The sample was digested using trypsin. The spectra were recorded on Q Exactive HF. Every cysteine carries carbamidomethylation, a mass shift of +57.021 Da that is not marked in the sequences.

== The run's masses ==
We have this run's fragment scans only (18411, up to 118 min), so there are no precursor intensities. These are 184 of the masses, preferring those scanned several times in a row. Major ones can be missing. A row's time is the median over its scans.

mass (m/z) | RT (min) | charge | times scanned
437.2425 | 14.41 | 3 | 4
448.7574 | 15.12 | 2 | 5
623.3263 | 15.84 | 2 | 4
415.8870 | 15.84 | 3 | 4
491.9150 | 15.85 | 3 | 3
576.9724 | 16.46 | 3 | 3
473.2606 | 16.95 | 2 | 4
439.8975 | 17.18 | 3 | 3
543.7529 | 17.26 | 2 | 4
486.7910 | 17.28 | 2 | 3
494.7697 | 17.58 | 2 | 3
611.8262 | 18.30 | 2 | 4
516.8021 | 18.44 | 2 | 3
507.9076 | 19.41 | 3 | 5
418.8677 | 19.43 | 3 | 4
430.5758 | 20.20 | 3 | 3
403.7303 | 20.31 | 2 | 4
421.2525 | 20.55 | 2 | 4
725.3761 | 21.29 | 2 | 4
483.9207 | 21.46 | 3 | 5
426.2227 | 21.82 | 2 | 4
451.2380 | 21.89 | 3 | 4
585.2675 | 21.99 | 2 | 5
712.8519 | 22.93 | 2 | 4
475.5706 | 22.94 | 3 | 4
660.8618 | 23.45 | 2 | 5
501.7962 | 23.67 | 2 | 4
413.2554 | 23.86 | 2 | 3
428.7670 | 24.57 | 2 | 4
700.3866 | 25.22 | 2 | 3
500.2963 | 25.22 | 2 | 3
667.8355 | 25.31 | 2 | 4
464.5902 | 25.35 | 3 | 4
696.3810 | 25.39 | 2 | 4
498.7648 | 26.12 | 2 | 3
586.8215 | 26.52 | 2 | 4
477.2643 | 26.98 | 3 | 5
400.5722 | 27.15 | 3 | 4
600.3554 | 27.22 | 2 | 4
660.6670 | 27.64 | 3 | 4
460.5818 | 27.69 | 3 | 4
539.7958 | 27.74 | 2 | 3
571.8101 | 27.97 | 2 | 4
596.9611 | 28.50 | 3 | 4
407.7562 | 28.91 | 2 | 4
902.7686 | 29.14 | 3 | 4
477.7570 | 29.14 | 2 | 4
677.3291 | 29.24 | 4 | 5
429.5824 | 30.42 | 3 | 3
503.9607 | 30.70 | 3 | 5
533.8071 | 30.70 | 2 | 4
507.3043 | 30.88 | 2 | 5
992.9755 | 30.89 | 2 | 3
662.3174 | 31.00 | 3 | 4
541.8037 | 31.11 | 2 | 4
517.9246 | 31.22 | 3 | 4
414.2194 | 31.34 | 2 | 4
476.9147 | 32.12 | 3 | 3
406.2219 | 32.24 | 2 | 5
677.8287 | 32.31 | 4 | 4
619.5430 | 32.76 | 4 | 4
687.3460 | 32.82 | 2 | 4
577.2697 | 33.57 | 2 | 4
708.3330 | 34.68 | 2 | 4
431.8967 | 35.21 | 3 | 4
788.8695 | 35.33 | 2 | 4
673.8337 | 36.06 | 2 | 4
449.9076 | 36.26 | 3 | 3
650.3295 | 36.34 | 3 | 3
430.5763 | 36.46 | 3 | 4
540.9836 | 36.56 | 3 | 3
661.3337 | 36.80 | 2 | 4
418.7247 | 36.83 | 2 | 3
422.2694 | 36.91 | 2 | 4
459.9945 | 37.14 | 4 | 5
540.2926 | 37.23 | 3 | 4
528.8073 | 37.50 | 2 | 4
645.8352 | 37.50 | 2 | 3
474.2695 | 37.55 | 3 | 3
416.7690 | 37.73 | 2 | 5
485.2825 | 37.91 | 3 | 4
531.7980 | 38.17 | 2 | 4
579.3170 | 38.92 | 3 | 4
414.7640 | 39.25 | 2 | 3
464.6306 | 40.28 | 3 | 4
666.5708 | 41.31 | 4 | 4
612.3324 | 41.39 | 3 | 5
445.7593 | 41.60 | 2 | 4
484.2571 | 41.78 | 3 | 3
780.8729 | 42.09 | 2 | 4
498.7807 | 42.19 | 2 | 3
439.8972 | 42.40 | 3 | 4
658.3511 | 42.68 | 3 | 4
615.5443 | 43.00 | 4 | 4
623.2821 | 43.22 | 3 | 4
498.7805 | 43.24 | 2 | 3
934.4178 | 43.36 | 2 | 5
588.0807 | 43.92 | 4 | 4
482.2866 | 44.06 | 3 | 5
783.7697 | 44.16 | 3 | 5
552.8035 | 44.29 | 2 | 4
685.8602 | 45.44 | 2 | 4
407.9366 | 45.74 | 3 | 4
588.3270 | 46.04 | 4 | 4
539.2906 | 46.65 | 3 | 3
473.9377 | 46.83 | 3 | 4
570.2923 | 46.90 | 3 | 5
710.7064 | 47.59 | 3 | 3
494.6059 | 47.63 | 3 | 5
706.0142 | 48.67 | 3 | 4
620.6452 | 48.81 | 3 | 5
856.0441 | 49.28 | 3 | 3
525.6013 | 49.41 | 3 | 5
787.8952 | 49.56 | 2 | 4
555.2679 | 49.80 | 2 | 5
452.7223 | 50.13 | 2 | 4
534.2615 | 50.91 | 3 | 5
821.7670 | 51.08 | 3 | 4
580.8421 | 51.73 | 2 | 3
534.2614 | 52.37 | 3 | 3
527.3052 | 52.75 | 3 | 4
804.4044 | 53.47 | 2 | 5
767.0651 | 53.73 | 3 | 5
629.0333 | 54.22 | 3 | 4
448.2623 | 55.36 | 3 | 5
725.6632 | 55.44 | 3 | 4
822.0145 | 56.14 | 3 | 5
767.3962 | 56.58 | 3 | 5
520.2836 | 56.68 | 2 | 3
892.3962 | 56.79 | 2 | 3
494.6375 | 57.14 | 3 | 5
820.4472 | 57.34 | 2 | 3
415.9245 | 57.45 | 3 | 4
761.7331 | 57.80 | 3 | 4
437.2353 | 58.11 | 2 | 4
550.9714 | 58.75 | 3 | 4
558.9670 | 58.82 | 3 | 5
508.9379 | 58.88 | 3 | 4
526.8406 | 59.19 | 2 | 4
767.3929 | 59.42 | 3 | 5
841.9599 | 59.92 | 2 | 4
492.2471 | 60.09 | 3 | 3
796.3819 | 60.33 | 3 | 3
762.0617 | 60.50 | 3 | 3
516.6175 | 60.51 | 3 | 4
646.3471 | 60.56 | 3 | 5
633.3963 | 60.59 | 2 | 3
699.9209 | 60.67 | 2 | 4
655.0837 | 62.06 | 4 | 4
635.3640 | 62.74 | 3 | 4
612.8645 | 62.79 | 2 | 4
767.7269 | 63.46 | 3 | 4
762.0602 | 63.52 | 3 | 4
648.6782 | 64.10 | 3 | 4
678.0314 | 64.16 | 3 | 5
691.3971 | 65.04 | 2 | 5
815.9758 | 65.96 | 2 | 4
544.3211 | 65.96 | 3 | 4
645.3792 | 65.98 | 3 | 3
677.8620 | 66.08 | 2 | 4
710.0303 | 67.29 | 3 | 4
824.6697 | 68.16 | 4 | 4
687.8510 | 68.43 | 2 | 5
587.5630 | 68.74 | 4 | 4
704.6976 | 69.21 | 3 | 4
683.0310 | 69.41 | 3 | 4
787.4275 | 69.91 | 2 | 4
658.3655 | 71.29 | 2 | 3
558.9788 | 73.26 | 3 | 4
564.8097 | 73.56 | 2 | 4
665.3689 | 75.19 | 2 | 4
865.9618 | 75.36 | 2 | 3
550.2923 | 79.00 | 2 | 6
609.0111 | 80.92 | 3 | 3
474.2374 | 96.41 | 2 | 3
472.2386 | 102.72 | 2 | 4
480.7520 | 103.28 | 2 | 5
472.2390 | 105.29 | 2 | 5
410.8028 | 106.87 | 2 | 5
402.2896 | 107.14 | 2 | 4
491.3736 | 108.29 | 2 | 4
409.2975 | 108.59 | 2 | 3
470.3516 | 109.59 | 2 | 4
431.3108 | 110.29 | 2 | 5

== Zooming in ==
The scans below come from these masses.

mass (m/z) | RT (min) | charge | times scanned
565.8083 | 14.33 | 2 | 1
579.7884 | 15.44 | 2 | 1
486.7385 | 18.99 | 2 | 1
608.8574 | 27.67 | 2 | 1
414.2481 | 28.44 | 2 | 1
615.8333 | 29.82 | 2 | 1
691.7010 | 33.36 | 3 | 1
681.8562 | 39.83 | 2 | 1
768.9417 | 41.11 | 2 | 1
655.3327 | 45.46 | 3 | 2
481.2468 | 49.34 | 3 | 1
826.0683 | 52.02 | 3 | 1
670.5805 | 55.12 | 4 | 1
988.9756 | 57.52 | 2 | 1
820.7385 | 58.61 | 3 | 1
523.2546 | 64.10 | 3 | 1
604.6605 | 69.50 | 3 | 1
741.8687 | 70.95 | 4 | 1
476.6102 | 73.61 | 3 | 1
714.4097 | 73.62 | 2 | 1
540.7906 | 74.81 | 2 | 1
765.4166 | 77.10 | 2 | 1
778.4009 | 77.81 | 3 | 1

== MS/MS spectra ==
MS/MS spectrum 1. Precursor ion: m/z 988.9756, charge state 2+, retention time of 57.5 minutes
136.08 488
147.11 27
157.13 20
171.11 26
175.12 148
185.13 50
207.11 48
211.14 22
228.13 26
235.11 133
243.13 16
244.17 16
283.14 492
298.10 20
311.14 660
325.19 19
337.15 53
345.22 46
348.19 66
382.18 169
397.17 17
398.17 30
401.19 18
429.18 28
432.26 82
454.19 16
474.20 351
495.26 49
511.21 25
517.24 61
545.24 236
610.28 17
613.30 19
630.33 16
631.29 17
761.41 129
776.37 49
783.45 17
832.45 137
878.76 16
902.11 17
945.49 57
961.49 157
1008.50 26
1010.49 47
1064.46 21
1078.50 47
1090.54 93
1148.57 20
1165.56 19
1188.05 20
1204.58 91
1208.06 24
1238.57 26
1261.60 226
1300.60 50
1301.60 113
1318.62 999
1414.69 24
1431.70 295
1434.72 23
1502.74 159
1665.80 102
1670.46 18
Matched peaks: no assignments
Candidate sequences: unidentified

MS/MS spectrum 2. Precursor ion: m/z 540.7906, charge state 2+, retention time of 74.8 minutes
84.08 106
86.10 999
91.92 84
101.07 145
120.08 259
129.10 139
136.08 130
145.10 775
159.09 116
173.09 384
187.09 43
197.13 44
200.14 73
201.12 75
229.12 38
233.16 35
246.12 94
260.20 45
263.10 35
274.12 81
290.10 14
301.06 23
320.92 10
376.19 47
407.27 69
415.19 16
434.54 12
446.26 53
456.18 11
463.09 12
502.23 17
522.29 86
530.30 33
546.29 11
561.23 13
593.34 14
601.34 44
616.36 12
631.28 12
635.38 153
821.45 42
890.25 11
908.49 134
Matched peaks: [(260.20, "y(2) +LK"), (407.27, "y(3) +F"), (522.29, "y(4) +D"), (635.38, "y(5) +L"), (821.45, "y(6) +W"), (908.49, "y(7) +S"), (173.09, "b(2) +TA"), (129.10, "y(1)-H2O"), (145.10, "a(2)"), (201.12, "LD-CO internal"), (229.12, "LD internal"), (246.12, "SW-CO internal"), (263.10, "DF internal"), (274.12, "SW internal"), (376.19, "LDF internal"), (415.19, "WLD internal"), (502.23, "SWLD internal"), (84.08, "immonium K-NH3"), (86.10, "immonium L/I"), (120.08, "immonium F"), (159.09, "immonium W")]
Candidate sequences:
* TASWLDFLK (0.99)

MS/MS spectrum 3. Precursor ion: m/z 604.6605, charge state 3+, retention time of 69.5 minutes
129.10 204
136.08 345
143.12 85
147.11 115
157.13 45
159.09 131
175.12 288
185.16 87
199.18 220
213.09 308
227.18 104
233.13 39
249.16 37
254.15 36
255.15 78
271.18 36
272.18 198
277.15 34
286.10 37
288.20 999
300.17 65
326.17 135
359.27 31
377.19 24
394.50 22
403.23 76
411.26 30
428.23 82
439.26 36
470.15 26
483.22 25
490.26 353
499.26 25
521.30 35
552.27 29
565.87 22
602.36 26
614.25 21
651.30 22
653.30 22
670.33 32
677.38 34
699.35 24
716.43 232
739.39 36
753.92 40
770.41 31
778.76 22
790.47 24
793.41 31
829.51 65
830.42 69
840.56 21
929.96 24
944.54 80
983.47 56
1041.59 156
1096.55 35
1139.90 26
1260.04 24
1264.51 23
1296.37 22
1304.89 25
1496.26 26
Matched peaks: [(175.12, "y(1) +R"), (288.20, "y(2) +I"), (403.23, "y(3) +D"), (490.26, "y(4) +S"), (716.43, "y(6) +II"), (829.51, "y(7) +L"), (944.54, "y(8) +D"), (1041.59, "y(9) +P"), (521.30, "y(9)++"), (300.17, "b(2) +WL"), (428.23, "b(3) +Q"), (499.26, "b(4) +A"), (670.33, "b(6) +GN"), (983.47, "b(9) +TPD"), (1096.55, "b(10) +L"), (271.18, "y(2)-NH3"), (653.30, "b(6)-NH3"), (272.18, "a(2)"), (199.18, "LI-CO internal"), (213.09, "PD internal"), (227.18, "LI internal"), (326.17, "PDL internal"), (439.26, "PDLI internal"), (159.09, "immonium W")]
Candidate sequences:
* WLQAGNTPDLIISDIR (0.99)

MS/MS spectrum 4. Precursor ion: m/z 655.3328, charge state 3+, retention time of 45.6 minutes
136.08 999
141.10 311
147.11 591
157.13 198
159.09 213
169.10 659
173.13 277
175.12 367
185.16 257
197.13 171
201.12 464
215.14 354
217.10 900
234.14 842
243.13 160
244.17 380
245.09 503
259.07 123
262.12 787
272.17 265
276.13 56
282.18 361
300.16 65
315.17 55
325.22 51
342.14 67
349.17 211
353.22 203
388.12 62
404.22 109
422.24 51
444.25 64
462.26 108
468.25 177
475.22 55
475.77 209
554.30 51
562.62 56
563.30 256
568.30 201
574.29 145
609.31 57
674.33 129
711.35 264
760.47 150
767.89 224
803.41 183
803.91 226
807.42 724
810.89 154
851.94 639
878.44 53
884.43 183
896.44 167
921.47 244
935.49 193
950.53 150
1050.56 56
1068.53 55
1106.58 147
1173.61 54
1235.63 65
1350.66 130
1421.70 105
Matched peaks: [(147.11, "y(1) +K"), (234.14, "y(2) +S"), (349.17, "y(3) +D"), (462.26, "y(4) +L"), (1350.66, "y(12)"), (1421.70, "y(13) +A"), (711.35, "y(13)++"), (767.89, "y(14)++ +L"), (803.41, "y(15)++ +A"), (851.94, "y(16)++ +P"), (568.30, "y(16)+++"), (262.12, "b(2) +FN"), (444.25, "y(4)-H2O"), (245.09, "b(2)-NH3"), (342.14, "b(3)-NH3"), (282.18, "PAL internal"), (315.17, "EGK internal"), (353.22, "PALA internal"), (803.91, "y(15)++ isotope")]
Candidate sequences:
* FNPALAEEGKNPFSLDSK (0.99)

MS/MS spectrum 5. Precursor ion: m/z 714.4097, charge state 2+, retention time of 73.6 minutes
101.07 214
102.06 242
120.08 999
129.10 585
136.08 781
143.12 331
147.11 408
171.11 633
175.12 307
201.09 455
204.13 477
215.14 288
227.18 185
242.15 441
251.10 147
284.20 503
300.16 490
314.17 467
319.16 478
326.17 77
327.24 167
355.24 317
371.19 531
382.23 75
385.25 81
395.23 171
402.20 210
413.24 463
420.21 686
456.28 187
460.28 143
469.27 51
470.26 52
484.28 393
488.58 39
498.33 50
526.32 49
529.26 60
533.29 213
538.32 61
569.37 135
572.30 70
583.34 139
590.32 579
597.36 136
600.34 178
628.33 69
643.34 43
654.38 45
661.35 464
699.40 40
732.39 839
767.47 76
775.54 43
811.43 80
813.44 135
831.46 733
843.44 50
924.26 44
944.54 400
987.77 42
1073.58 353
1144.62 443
Matched peaks: [(147.11, "y(1) +K"), (204.13, "y(2) +G"), (319.16, "y(3) +N[Deamidated]"), (420.21, "y(4) +T"), (533.29, "y(5) +L"), (590.32, "y(6) +G"), (661.35, "y(7) +A"), (732.39, "y(8) +A"), (171.11, "b(2) +IG"), (470.26, "b(5) +VAE"), (583.34, "b(6) +L"), (767.47, "b(8) +IA"), (129.10, "y(1)-H2O"), (402.20, "y(4)-H2O"), (572.30, "y(6)-H2O"), (643.34, "y(7)-H2O"), (143.12, "a(2)"), (242.15, "AGL internal"), (300.16, "VAE internal"), (314.17, "AEL internal"), (413.24, "VAEL internal"), (102.06, "immonium E")]
Candidate sequences:
* IGVAELIAAGLTN[Deamidated]GK (0.98)

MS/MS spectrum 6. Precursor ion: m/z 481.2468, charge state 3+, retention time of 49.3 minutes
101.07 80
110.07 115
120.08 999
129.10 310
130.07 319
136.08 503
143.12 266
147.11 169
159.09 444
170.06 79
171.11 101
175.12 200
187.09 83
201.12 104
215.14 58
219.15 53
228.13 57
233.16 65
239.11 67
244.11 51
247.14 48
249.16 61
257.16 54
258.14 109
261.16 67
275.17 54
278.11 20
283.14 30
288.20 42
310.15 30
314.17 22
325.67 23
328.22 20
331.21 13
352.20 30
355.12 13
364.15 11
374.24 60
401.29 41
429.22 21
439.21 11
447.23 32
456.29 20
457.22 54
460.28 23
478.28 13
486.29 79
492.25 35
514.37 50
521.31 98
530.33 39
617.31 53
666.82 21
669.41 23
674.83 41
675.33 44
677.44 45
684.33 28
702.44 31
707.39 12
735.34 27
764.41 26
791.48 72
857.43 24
Matched peaks: [(147.11, "y(1) +K"), (275.17, "y(2) +Q"), (374.24, "y(3) +V"), (521.31, "y(4) +F"), (261.16, "y(4)++"), (707.39, "y(5) +W"), (764.41, "y(6) +G"), (492.25, "b(4)"), (735.34, "b(6) +WG"), (129.10, "y(1)-H2O"), (257.16, "y(2)-H2O"), (258.14, "y(2)-NH3"), (219.15, "FV-CO internal"), (228.13, "VQ internal"), (244.11, "WG internal"), (247.14, "FV internal"), (364.15, "YEA internal"), (101.07, "immonium Q"), (120.08, "immonium F"), (136.08, "immonium Y"), (159.09, "immonium W")]
Candidate sequences:
* KYEAWGWFVQK (0.95)

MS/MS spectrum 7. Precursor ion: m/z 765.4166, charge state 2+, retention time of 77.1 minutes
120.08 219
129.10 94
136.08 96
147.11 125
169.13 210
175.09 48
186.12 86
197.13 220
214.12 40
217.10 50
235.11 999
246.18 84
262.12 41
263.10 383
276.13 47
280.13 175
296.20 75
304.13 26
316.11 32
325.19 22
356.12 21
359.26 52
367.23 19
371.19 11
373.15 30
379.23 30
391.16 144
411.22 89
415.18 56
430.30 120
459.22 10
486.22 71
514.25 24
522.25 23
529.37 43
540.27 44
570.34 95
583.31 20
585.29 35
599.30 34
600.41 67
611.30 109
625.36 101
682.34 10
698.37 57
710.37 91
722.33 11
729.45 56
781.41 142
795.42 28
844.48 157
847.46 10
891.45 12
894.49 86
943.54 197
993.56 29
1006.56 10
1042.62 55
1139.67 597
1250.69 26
Matched peaks: [(147.11, "y(1) +K"), (246.18, "y(2) +V"), (359.26, "y(3) +L"), (430.30, "y(4) +A"), (529.37, "y(5) +V"), (600.41, "y(6) +A"), (729.45, "y(7) +E"), (844.48, "y(8) +D"), (943.54, "y(9) +V"), (1042.62, "y(10) +V"), (1139.67, "y(11) +P"), (570.34, "y(11)++"), (263.10, "b(2) +DF"), (391.16, "b(3) +Q"), (129.10, "y(1)-H2O"), (1250.69, "y(12)-NH3"), (625.36, "y(12)-H2O++"), (373.15, "b(3)-H2O"), (235.11, "a(2)"), (169.13, "PV-CO internal"), (197.13, "PV internal"), (276.13, "FQ internal"), (296.20, "PVV internal"), (316.11, "DEA internal"), (325.19, "QPV internal"), (371.19, "EAVA internal"), (411.22, "PVVD internal"), (415.18, "VDEA internal"), (540.27, "PVVDE internal"), (611.30, "PVVDEA internal"), (120.08, "immonium F")]
Candidate sequences:
* DFQPVVDEAVALVK (0.99)

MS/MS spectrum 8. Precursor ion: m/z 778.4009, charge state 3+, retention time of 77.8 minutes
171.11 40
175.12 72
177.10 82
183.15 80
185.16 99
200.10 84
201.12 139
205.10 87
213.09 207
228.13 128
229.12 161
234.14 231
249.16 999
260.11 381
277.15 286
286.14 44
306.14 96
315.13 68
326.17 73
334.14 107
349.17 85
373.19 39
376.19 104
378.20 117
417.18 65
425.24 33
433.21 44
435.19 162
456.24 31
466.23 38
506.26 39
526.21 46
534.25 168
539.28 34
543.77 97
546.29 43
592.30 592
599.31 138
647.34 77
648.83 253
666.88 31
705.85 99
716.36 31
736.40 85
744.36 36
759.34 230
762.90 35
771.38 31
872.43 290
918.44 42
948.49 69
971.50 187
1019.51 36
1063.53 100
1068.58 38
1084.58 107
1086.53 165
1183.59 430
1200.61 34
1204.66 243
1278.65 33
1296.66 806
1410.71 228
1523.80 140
Matched peaks: [(234.14, "y(2) +SK"), (349.17, "y(3) +D"), (599.31, "y(5) +HL"), (759.34, "y(6) +C"), (872.43, "y(7) +I"), (971.50, "y(8) +V"), (1084.58, "y(9) +L"), (1296.66, "y(11) +PD"), (648.83, "y(11)++"), (1410.71, "y(12) +N"), (705.85, "y(12)++"), (1523.80, "y(13) +L"), (277.15, "b(2) +YL"), (378.20, "b(3) +T"), (1278.65, "y(11)-H2O"), (1019.51, "b(9)-H2O"), (249.16, "a(2)"), (177.10, "GF-CO internal"), (201.12, "EV-CO internal"), (205.10, "GF internal"), (213.09, "PD internal"), (228.13, "LN internal"), (229.12, "EV internal"), (306.14, "TGF internal"), (326.17, "PDL internal"), (334.14, "GFE internal"), (373.19, "VIC internal"), (376.19, "FEV internal"), (425.24, "PDLV internal"), (433.21, "GFEV internal"), (435.19, "TGFE internal"), (456.24, "EVLN internal"), (526.21, "CHLD internal")]
Candidate sequences:
* YLTGFEVLNPDLVICHLDSK (0.99)

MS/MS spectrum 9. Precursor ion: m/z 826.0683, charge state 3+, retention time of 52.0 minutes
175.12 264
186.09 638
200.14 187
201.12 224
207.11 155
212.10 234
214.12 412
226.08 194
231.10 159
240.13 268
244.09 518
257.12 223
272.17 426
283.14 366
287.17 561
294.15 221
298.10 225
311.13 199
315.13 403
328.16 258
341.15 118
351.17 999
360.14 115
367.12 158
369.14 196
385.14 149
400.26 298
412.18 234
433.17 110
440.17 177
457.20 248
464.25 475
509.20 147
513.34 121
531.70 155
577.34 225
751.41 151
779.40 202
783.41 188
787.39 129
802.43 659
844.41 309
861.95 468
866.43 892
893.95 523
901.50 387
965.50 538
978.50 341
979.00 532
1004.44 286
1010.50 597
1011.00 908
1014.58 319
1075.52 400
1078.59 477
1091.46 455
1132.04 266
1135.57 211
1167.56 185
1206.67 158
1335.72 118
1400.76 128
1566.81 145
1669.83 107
Matched peaks: [(294.15, "y(2) +M[Oxidation]K"), (351.17, "y(3) +G"), (464.25, "y(4) +I"), (577.34, "y(5) +I"), (779.40, "y(7) +SD"), (866.43, "y(8) +S"), (965.50, "y(9) +V"), (1078.59, "y(10) +L"), (1206.67, "y(11) +K"), (1335.72, "y(12) +E"), (783.41, "y(14)++ +TE"), (1010.50, "y(18)++"), (1132.04, "y(20)++ +NE"), (1167.56, "y(21)++ +A"), (214.12, "b(3) +AAA"), (328.16, "b(4) +N"), (457.20, "b(5) +E"), (287.17, "y(3)-CH4SO"), (400.26, "y(4)-CH4SO"), (513.34, "y(5)-CH4SO"), (802.43, "y(8)-CH4SO"), (901.50, "y(9)-CH4SO"), (1014.58, "y(10)-CH4SO"), (1400.76, "y(13)-CH4SO"), (751.41, "y(14)-CH4SO++"), (978.50, "y(18)-CH4SO++"), (1135.57, "y(21)-CH4SO++"), (311.13, "b(4)-NH3"), (440.17, "b(5)-NH3"), (257.12, "AAN internal"), (315.13, "ANE internal"), (360.14, "TEE internal"), (979.00, "y(18)-CH4SO++ isotope"), (1011.00, "y(18)++ isotope")]
Candidate sequences:
* AAANESFGYTEEKLVSSDIIGM[Oxidation]K (0.99)

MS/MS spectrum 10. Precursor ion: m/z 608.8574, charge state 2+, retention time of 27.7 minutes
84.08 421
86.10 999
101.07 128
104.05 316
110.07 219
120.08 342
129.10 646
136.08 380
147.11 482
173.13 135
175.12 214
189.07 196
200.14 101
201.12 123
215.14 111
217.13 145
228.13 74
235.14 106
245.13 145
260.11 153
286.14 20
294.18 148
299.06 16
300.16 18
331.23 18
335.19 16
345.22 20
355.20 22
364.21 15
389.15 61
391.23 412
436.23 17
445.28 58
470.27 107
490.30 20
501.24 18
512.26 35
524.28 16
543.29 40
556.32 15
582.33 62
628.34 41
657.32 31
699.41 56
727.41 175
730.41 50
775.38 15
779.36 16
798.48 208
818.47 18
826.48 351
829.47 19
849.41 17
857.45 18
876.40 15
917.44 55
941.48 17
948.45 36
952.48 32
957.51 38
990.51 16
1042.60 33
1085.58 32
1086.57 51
Matched peaks: no assignments
Candidate sequences: unknown
A peptide near this m/z would explain some peaks: MGAEVFHNLAK, 2+, precursor 608.81. Ions: y(1) 147.11, b(2) 189.07, b(3) 260.11, y(3) 331.23, b(4) 389.15, y(4) 445.28, y(5) 582.33, y(10) 1085.58

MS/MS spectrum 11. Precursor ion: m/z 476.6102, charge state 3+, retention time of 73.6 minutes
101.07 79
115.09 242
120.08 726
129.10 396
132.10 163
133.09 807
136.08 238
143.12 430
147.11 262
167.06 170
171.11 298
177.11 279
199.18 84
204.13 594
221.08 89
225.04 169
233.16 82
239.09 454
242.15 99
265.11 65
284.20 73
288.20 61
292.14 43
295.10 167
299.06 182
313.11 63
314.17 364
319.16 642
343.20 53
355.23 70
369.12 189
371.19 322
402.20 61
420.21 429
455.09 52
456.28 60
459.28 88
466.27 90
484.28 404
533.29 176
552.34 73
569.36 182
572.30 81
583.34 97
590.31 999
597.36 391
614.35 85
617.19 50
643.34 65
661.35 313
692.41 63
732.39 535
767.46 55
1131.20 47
The same neutral mass as scan 5, at another charge and at about the same time. Recurring here: scan 5's y(1), y(2), y(3), y(4), y(5), y(6), y(7) and y(8).
Matched peaks: [(147.11, "y(1) +K"), (204.13, "y(2) +G"), (319.16, "y(3) +N[Deamidated]"), (420.21, "y(4) +T"), (533.29, "y(5) +L"), (590.31, "y(6) +G"), (661.35, "y(7) +A"), (732.39, "y(8) +A"), (171.11, "b(2) +IG"), (583.34, "b(6)"), (767.46, "b(8) +IA"), (129.10, "y(1)-H2O"), (402.20, "y(4)-H2O"), (572.30, "y(6)-H2O"), (643.34, "y(7)-H2O"), (143.12, "a(2)"), (242.15, "AGL internal"), (314.17, "AEL internal"), (343.20, "AGLT internal")]
Candidate sequences:
* IGVAELIAAGLTN[Deamidated]GK (0.99)

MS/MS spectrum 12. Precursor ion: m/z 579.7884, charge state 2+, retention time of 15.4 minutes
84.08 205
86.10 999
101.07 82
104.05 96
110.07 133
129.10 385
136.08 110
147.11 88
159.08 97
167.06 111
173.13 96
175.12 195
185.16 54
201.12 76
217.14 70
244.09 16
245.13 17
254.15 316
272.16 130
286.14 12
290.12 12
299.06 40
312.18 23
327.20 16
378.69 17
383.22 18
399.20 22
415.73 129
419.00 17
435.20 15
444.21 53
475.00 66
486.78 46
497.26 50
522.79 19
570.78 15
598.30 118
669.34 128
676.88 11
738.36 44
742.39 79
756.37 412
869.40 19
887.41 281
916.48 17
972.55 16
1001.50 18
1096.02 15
Matched peaks: [(175.12, "y(1) +R"), (312.18, "y(2) +H"), (383.22, "y(3) +A"), (497.26, "y(4) +N"), (598.30, "y(5) +T"), (669.34, "y(6) +A"), (756.37, "y(7) +S"), (378.69, "y(7)++"), (887.41, "y(8) +M"), (444.21, "y(8)++"), (159.08, "b(2) +AS"), (272.16, "b(3) +I"), (738.36, "y(7)-H2O"), (869.40, "y(8)-H2O"), (435.20, "y(8)-H2O++"), (254.15, "b(3)-H2O"), (570.78, "p-H2O++"), (173.13, "SI-CO internal"), (201.12, "SI internal"), (217.14, "IM-CO internal"), (245.13, "IM internal"), (290.12, "MSA internal"), (86.10, "immonium L/I"), (104.05, "immonium M"), (110.07, "immonium H")]
Candidate sequences:
* ASIMSATNAHR (0.99)

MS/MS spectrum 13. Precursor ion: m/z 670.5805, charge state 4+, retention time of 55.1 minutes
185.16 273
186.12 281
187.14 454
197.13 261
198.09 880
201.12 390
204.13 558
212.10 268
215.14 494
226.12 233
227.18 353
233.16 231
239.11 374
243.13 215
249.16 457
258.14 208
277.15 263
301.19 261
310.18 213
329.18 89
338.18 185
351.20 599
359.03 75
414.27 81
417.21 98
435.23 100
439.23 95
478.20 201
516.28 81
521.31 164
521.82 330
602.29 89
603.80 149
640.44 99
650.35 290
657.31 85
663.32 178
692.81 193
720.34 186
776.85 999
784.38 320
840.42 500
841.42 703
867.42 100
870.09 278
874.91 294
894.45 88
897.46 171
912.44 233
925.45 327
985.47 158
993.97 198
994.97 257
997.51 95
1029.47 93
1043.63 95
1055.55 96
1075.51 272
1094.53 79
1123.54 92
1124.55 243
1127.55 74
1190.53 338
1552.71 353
Matched peaks: [(204.13, "y(2) +GK"), (351.20, "y(3) +F"), (521.31, "y(5) +GL"), (650.35, "y(6) +E"), (912.44, "y(8) +FD"), (1075.51, "y(9) +Y"), (1190.53, "y(10) +D"), (692.81, "y(12)++ +GH"), (1552.71, "y(14) +PA"), (776.85, "y(14)++"), (874.91, "y(16)++ +PV"), (925.45, "y(17)++ +T"), (993.97, "y(18)++ +H"), (329.18, "b(4)"), (186.12, "y(2)-H2O"), (198.09, "b(3)-H2O"), (301.19, "a(4)"), (226.12, "PAG internal"), (258.14, "SGL internal"), (338.18, "TVH internal"), (435.23, "VHTP internal"), (439.23, "TVHT internal"), (478.20, "PAGHD internal")]
Candidate sequences:
* ASGLYTVHTPVPAGHDYFDEGLFGK as its M+1 isotope (0.99)

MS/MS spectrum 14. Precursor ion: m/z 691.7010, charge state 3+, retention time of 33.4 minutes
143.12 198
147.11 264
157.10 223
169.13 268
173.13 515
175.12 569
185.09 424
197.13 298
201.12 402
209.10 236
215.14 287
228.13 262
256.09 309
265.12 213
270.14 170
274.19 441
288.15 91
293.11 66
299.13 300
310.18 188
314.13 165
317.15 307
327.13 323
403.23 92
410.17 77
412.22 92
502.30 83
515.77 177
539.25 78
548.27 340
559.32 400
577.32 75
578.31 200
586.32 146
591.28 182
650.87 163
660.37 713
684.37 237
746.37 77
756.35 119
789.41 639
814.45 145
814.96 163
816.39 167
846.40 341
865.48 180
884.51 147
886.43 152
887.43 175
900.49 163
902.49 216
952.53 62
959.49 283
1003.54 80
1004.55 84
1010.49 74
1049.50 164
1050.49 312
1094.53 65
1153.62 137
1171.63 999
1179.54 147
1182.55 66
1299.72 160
Matched peaks: [(175.12, "y(1) +R"), (274.19, "y(2) +V"), (403.23, "y(3) +E"), (502.30, "y(4) +V"), (559.32, "y(5) +G"), (660.37, "y(6) +T"), (789.41, "y(7) +E"), (902.49, "y(8) +L"), (1003.54, "y(9) +T"), (1171.63, "y(11) +PA"), (586.32, "y(11)++"), (1299.72, "y(12) +K"), (814.45, "y(15)++ +NTL"), (900.49, "y(17)++ +AT"), (1153.62, "y(11)-H2O"), (577.32, "y(11)-H2O++"), (256.09, "b(3)-H2O"), (327.13, "b(4)-H2O"), (756.35, "b(8)-H2O"), (270.14, "PAT internal"), (299.13, "TNT-H2O internal"), (317.15, "TNT internal"), (814.96, "y(15)++ isotope")]
Candidate sequences:
* GDTATNTLKPATLETGVEVR (0.99)

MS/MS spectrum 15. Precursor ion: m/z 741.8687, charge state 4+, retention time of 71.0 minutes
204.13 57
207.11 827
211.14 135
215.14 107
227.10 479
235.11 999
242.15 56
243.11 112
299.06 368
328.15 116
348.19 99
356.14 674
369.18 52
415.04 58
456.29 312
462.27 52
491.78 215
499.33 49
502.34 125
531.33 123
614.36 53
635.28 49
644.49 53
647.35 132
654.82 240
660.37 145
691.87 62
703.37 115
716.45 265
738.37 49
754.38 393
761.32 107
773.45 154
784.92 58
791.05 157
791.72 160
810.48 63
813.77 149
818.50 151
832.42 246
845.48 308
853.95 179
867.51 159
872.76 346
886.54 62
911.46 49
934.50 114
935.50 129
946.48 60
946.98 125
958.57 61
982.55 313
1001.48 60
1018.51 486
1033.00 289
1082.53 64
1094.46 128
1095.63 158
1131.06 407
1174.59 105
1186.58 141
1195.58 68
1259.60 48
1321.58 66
Matched peaks: [(456.29, "y(4)"), (716.45, "y(6) +FL"), (845.48, "y(7) +E"), (982.55, "y(8) +H"), (491.78, "y(8)++"), (1095.63, "y(9) +I"), (784.92, "y(13)++"), (946.48, "y(16)++ +ADH"), (1259.60, "y(22)++"), (235.11, "b(2) +AY"), (348.19, "b(3) +I"), (207.11, "a(2)"), (356.14, "PEE internal"), (369.18, "PVGD internal"), (946.98, "y(16)++ isotope")]
Candidate sequences:
* AYIPEEPVGDADHCAELIHEFLPIAR as its M+2 isotope (0.90)

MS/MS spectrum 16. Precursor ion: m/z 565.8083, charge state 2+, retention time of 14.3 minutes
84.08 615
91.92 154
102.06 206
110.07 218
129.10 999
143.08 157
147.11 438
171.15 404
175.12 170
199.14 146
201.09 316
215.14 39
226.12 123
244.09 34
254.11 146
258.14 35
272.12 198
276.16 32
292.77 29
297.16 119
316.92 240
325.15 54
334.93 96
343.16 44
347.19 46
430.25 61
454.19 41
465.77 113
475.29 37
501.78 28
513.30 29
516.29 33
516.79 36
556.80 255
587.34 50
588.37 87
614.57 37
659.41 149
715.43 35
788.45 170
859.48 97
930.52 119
Matched peaks: [(147.11, "y(1) +K"), (276.16, "y(2) +E"), (347.19, "y(3) +A"), (475.29, "y(4) +K"), (588.37, "y(5) +L"), (659.41, "y(6) +A"), (788.45, "y(7) +E"), (859.48, "y(8) +A"), (430.25, "y(8)++"), (930.52, "y(9) +A"), (465.77, "y(9)++"), (201.09, "b(2) +EA"), (272.12, "b(3) +A"), (343.16, "b(4) +A"), (129.10, "y(1)-H2O"), (258.14, "y(2)-H2O"), (254.11, "b(3)-H2O"), (325.15, "b(4)-H2O"), (454.19, "b(5)-H2O"), (102.06, "a(1)"), (556.80, "p-H2O++"), (143.08, "AA internal"), (84.08, "immonium K-NH3")]
Candidate sequences:
* EAAAEALKAEK (0.99)

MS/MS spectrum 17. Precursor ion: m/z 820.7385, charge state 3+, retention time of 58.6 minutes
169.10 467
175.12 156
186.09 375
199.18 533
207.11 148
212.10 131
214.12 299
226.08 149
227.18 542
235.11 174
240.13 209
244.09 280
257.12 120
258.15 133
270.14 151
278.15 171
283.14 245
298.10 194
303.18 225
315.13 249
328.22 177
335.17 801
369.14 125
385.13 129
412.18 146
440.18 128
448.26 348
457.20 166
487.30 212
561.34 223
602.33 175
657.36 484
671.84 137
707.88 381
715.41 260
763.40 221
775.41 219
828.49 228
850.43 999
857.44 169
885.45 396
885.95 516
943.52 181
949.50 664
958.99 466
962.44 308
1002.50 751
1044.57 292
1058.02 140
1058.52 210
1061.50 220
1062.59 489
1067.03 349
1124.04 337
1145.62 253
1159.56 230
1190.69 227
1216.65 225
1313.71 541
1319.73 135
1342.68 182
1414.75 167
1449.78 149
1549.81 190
Compared with scan 9, the neutral mass is about 15.99 Da lighter. Recurring here: scan 9's b(3) and b(5). Shifted by that mass: scan 9's y(2) to 278.15, y(3) to 335.17, y(4) to 448.26, y(5) to 561.34, y(7) to 763.40.
Matched peaks: [(278.15, "y(2) +MK"), (335.17, "y(3) +G"), (448.26, "y(4) +I"), (561.34, "y(5) +I"), (763.40, "y(7) +SD"), (850.43, "y(8) +S"), (949.50, "y(9) +V"), (1062.59, "y(10) +L"), (1190.69, "y(11) +K"), (1319.73, "y(12) +E"), (1549.81, "y(14) +TE"), (775.41, "y(14)++"), (885.45, "y(16)++ +GY"), (958.99, "y(17)++ +F"), (1002.50, "y(18)++ +S"), (1067.03, "y(19)++ +E"), (1124.04, "y(20)++ +N"), (1159.56, "y(21)++ +A"), (214.12, "b(3) +AAA"), (457.20, "b(5) +NE"), (1044.57, "y(10)-H2O"), (1058.02, "y(19)-H2O++"), (440.18, "b(5)-NH3"), (186.09, "AN internal"), (199.18, "II-CO internal"), (207.11, "SF-CO internal"), (226.08, "NE-H2O internal"), (227.18, "II internal"), (235.11, "SF internal"), (240.13, "EK-H2O internal"), (244.09, "NE internal"), (257.12, "AAN internal"), (258.15, "EK internal"), (315.13, "ANE internal"), (885.95, "y(16)++ isotope"), (1058.52, "y(19)-H2O++ isotope")]
Candidate sequences:
* AAANESFGYTEEKLVSSDIIGMK (0.99)

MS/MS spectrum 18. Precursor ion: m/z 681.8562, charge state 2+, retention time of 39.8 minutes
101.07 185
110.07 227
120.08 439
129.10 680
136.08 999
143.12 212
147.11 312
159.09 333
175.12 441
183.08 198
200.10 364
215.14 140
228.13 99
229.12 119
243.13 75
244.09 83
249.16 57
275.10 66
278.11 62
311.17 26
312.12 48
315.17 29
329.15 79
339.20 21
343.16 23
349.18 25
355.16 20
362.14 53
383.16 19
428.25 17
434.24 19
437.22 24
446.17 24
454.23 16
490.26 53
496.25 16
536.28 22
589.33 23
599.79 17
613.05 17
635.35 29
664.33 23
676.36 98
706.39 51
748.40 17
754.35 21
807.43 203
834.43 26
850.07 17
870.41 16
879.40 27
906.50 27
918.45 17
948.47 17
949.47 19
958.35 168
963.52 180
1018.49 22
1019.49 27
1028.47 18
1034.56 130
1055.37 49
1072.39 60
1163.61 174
Matched peaks: [(175.12, "y(1) +R"), (437.22, "y(3) +FD"), (536.28, "y(4) +V"), (635.35, "y(5) +V"), (706.39, "y(6) +A"), (807.43, "y(7) +T"), (906.50, "y(8) +V"), (963.52, "y(9) +G"), (1034.56, "y(10) +A"), (1163.61, "y(11) +E"), (200.10, "b(2) +AQ"), (329.15, "b(3) +E"), (183.08, "b(2)-NH3"), (312.12, "b(3)-NH3"), (383.16, "b(4)-NH3"), (228.13, "AGV internal"), (101.07, "immonium Q"), (120.08, "immonium F")]
Candidate sequences:
* AQEAGVTAVVFDR (0.99)

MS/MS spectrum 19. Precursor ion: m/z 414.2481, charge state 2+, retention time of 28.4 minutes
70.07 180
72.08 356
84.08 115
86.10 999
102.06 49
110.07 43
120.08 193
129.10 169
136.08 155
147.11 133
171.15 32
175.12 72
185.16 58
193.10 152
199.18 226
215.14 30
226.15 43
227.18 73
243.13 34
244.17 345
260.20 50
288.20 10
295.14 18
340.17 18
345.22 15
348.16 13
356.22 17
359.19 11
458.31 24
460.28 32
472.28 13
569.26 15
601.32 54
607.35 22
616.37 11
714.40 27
Matched peaks: [(147.11, "y(1) +K"), (244.17, "y(2) +P"), (359.19, "y(3) +D"), (472.28, "y(4) +L"), (601.32, "y(5) +E"), (714.40, "y(6) +L"), (227.18, "b(2) +LL"), (356.22, "b(3) +E"), (129.10, "y(1)-H2O"), (226.15, "y(2)-H2O"), (199.18, "a(2)"), (215.14, "LE-CO internal"), (243.13, "LE internal"), (70.07, "immonium P"), (84.08, "immonium K-NH3"), (86.10, "immonium L/I"), (102.06, "immonium E")]
Candidate sequences:
* LLELDPK (0.90)
* LLEIDPK (0.10)
The I/L forms fit the peaks equally well.

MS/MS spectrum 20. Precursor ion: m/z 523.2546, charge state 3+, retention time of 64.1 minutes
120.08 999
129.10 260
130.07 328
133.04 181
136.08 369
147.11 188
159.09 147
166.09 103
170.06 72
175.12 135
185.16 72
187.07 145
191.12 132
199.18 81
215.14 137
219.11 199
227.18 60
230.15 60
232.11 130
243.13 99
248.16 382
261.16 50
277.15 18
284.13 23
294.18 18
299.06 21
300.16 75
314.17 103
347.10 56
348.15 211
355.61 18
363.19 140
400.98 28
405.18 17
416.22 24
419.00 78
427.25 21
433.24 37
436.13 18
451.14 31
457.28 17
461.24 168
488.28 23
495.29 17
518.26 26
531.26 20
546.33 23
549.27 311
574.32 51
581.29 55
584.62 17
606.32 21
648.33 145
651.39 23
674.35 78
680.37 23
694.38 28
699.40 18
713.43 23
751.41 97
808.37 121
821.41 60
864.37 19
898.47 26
Matched peaks: [(147.11, "y(1) +K"), (248.16, "y(2) +T"), (363.19, "y(3) +D"), (549.27, "y(4) +W"), (648.33, "y(5) +V"), (808.37, "y(6) +C"), (219.11, "b(2) +FA"), (348.15, "b(3) +E"), (461.24, "b(4) +L"), (574.32, "b(5) +L"), (129.10, "y(1)-H2O"), (230.15, "y(2)-H2O"), (531.26, "y(4)-H2O"), (191.12, "a(2)"), (433.24, "a(4)"), (546.33, "a(5)"), (187.07, "GE internal"), (199.18, "LL-CO internal"), (215.14, "EL-CO internal"), (227.18, "LL internal"), (243.13, "EL internal"), (300.16, "LGE internal"), (314.17, "AEL internal"), (347.10, "GEC internal"), (427.25, "AELL internal"), (120.08, "immonium F"), (133.04, "immonium C(cam)"), (159.09, "immonium W")]
Candidate sequences:
* FAELLGECVWDTK (0.99)

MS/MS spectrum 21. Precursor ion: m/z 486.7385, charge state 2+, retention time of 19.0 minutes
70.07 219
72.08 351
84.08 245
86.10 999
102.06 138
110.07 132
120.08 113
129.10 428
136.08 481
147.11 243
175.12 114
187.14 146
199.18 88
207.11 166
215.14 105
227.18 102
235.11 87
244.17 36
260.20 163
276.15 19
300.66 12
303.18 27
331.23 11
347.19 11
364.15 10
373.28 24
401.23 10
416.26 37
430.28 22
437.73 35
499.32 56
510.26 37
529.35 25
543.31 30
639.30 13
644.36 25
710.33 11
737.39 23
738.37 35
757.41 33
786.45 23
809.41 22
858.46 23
Matched peaks: [(147.11, "y(1) +K"), (276.15, "y(2) +E"), (347.19, "y(3) +A"), (510.26, "y(4) +Y"), (639.30, "y(5) +E"), (738.37, "y(6) +V"), (809.41, "y(7) +A"), (235.11, "b(2) +YA"), (129.10, "y(1)-H2O"), (207.11, "a(2)"), (364.15, "EYA internal"), (72.08, "immonium V"), (84.08, "immonium K-NH3"), (102.06, "immonium E"), (136.08, "immonium Y")]
Candidate sequences:
* YAVEYAEK (0.99)

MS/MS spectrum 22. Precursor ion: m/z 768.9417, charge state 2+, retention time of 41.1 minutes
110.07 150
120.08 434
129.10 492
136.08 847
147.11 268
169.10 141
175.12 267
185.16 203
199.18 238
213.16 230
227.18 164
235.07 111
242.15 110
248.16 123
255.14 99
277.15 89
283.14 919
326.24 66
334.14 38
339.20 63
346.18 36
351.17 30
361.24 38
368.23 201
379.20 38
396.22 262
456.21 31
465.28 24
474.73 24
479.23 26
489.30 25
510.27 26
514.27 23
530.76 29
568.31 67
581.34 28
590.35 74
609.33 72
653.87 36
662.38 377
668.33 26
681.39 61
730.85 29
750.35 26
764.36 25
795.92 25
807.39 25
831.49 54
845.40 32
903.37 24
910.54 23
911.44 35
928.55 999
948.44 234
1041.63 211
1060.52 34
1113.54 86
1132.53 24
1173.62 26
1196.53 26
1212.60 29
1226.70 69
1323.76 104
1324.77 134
Matched peaks: [(147.11, "y(1) +K"), (248.16, "y(2) +T"), (361.24, "y(3) +L"), (489.30, "y(4) +Q"), (590.35, "y(5) +T"), (831.49, "y(7) +LQ"), (928.55, "y(8) +P"), (1041.63, "y(9) +L"), (1226.70, "y(11) +GQ"), (1323.76, "y(12) +P"), (662.38, "y(12)++"), (609.33, "b(6)"), (129.10, "y(1)-H2O"), (910.54, "y(8)-H2O"), (653.87, "y(12)-NH3++"), (351.17, "b(4)-NH3"), (479.23, "b(5)-NH3"), (581.34, "a(6)"), (283.14, "PGQ internal"), (339.20, "QLP internal"), (396.22, "PGQL internal"), (568.31, "PLQTQ internal"), (681.39, "PLQTQL internal"), (1324.77, "y(12) isotope")]
Candidate sequences:
* VNPGQLPLQTQLTK (0.99)

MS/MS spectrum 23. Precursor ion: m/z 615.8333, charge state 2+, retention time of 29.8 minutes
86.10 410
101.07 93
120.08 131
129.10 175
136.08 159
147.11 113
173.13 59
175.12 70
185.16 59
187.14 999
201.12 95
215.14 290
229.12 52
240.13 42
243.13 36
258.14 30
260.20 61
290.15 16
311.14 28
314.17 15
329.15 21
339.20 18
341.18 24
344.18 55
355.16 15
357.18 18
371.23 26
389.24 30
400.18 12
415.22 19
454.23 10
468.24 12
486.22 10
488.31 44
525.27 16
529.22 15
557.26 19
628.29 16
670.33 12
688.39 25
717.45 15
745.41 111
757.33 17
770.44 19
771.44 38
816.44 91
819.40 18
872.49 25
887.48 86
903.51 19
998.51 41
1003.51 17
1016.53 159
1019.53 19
Matched peaks: [(147.11, "y(1) +K"), (260.20, "y(2) +L"), (389.24, "y(3) +E"), (488.31, "y(4) +V"), (688.39, "y(6) +AE"), (745.41, "y(7) +G"), (816.44, "y(8) +A"), (887.48, "y(9) +A"), (1016.53, "y(10) +E"), (215.14, "b(2) +TI"), (344.18, "b(3) +E"), (415.22, "b(4) +A"), (129.10, "y(1)-H2O"), (371.23, "y(3)-H2O"), (998.51, "y(10)-H2O"), (468.24, "b(5)-H2O"), (525.27, "b(6)-H2O"), (187.14, "a(2)"), (201.12, "EV-CO internal"), (229.12, "EV internal"), (243.13, "IE internal"), (314.17, "IEA internal"), (329.15, "EAAG internal"), (357.18, "GAEV internal"), (86.10, "immonium L/I")]
Candidate sequences:
* TIEAAGAEVELK (0.99)

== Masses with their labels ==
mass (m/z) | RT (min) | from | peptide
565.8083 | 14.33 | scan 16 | EAAAEALKAEK
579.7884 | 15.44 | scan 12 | ASIMSATNAHR
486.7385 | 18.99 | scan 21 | YAVEYAEK
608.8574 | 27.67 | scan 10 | not assigned
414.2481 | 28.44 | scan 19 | LLELDPK
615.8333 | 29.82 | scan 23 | TIEAAGAEVELK
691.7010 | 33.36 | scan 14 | GDTATNTLKPATLETGVEVR
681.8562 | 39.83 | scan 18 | AQEAGVTAVVFDR
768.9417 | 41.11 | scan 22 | VNPGQLPLQTQLTK
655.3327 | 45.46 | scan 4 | FNPALAEEGKNPFSLDSK
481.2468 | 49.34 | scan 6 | KYEAWGWFVQK
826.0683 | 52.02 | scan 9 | AAANESFGYTEEKLVSSDIIGM[Oxidation]K
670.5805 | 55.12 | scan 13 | ASGLYTVHTPVPAGHDYFDEGLFGK as its M+1 isotope
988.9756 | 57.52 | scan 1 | not assigned
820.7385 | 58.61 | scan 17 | AAANESFGYTEEKLVSSDIIGMK
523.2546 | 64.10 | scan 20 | FAELLGECVWDTK
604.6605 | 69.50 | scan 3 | WLQAGNTPDLIISDIR
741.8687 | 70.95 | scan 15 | AYIPEEPVGDADHCAELIHEFLPIAR as its M+2 isotope
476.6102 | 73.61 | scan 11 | IGVAELIAAGLTN[Deamidated]GK
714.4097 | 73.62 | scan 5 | IGVAELIAAGLTN[Deamidated]GK
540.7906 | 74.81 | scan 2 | TASWLDFLK
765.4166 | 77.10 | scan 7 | DFQPVVDEAVALVK
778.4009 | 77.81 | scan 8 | YLTGFEVLNPDLVICHLDSK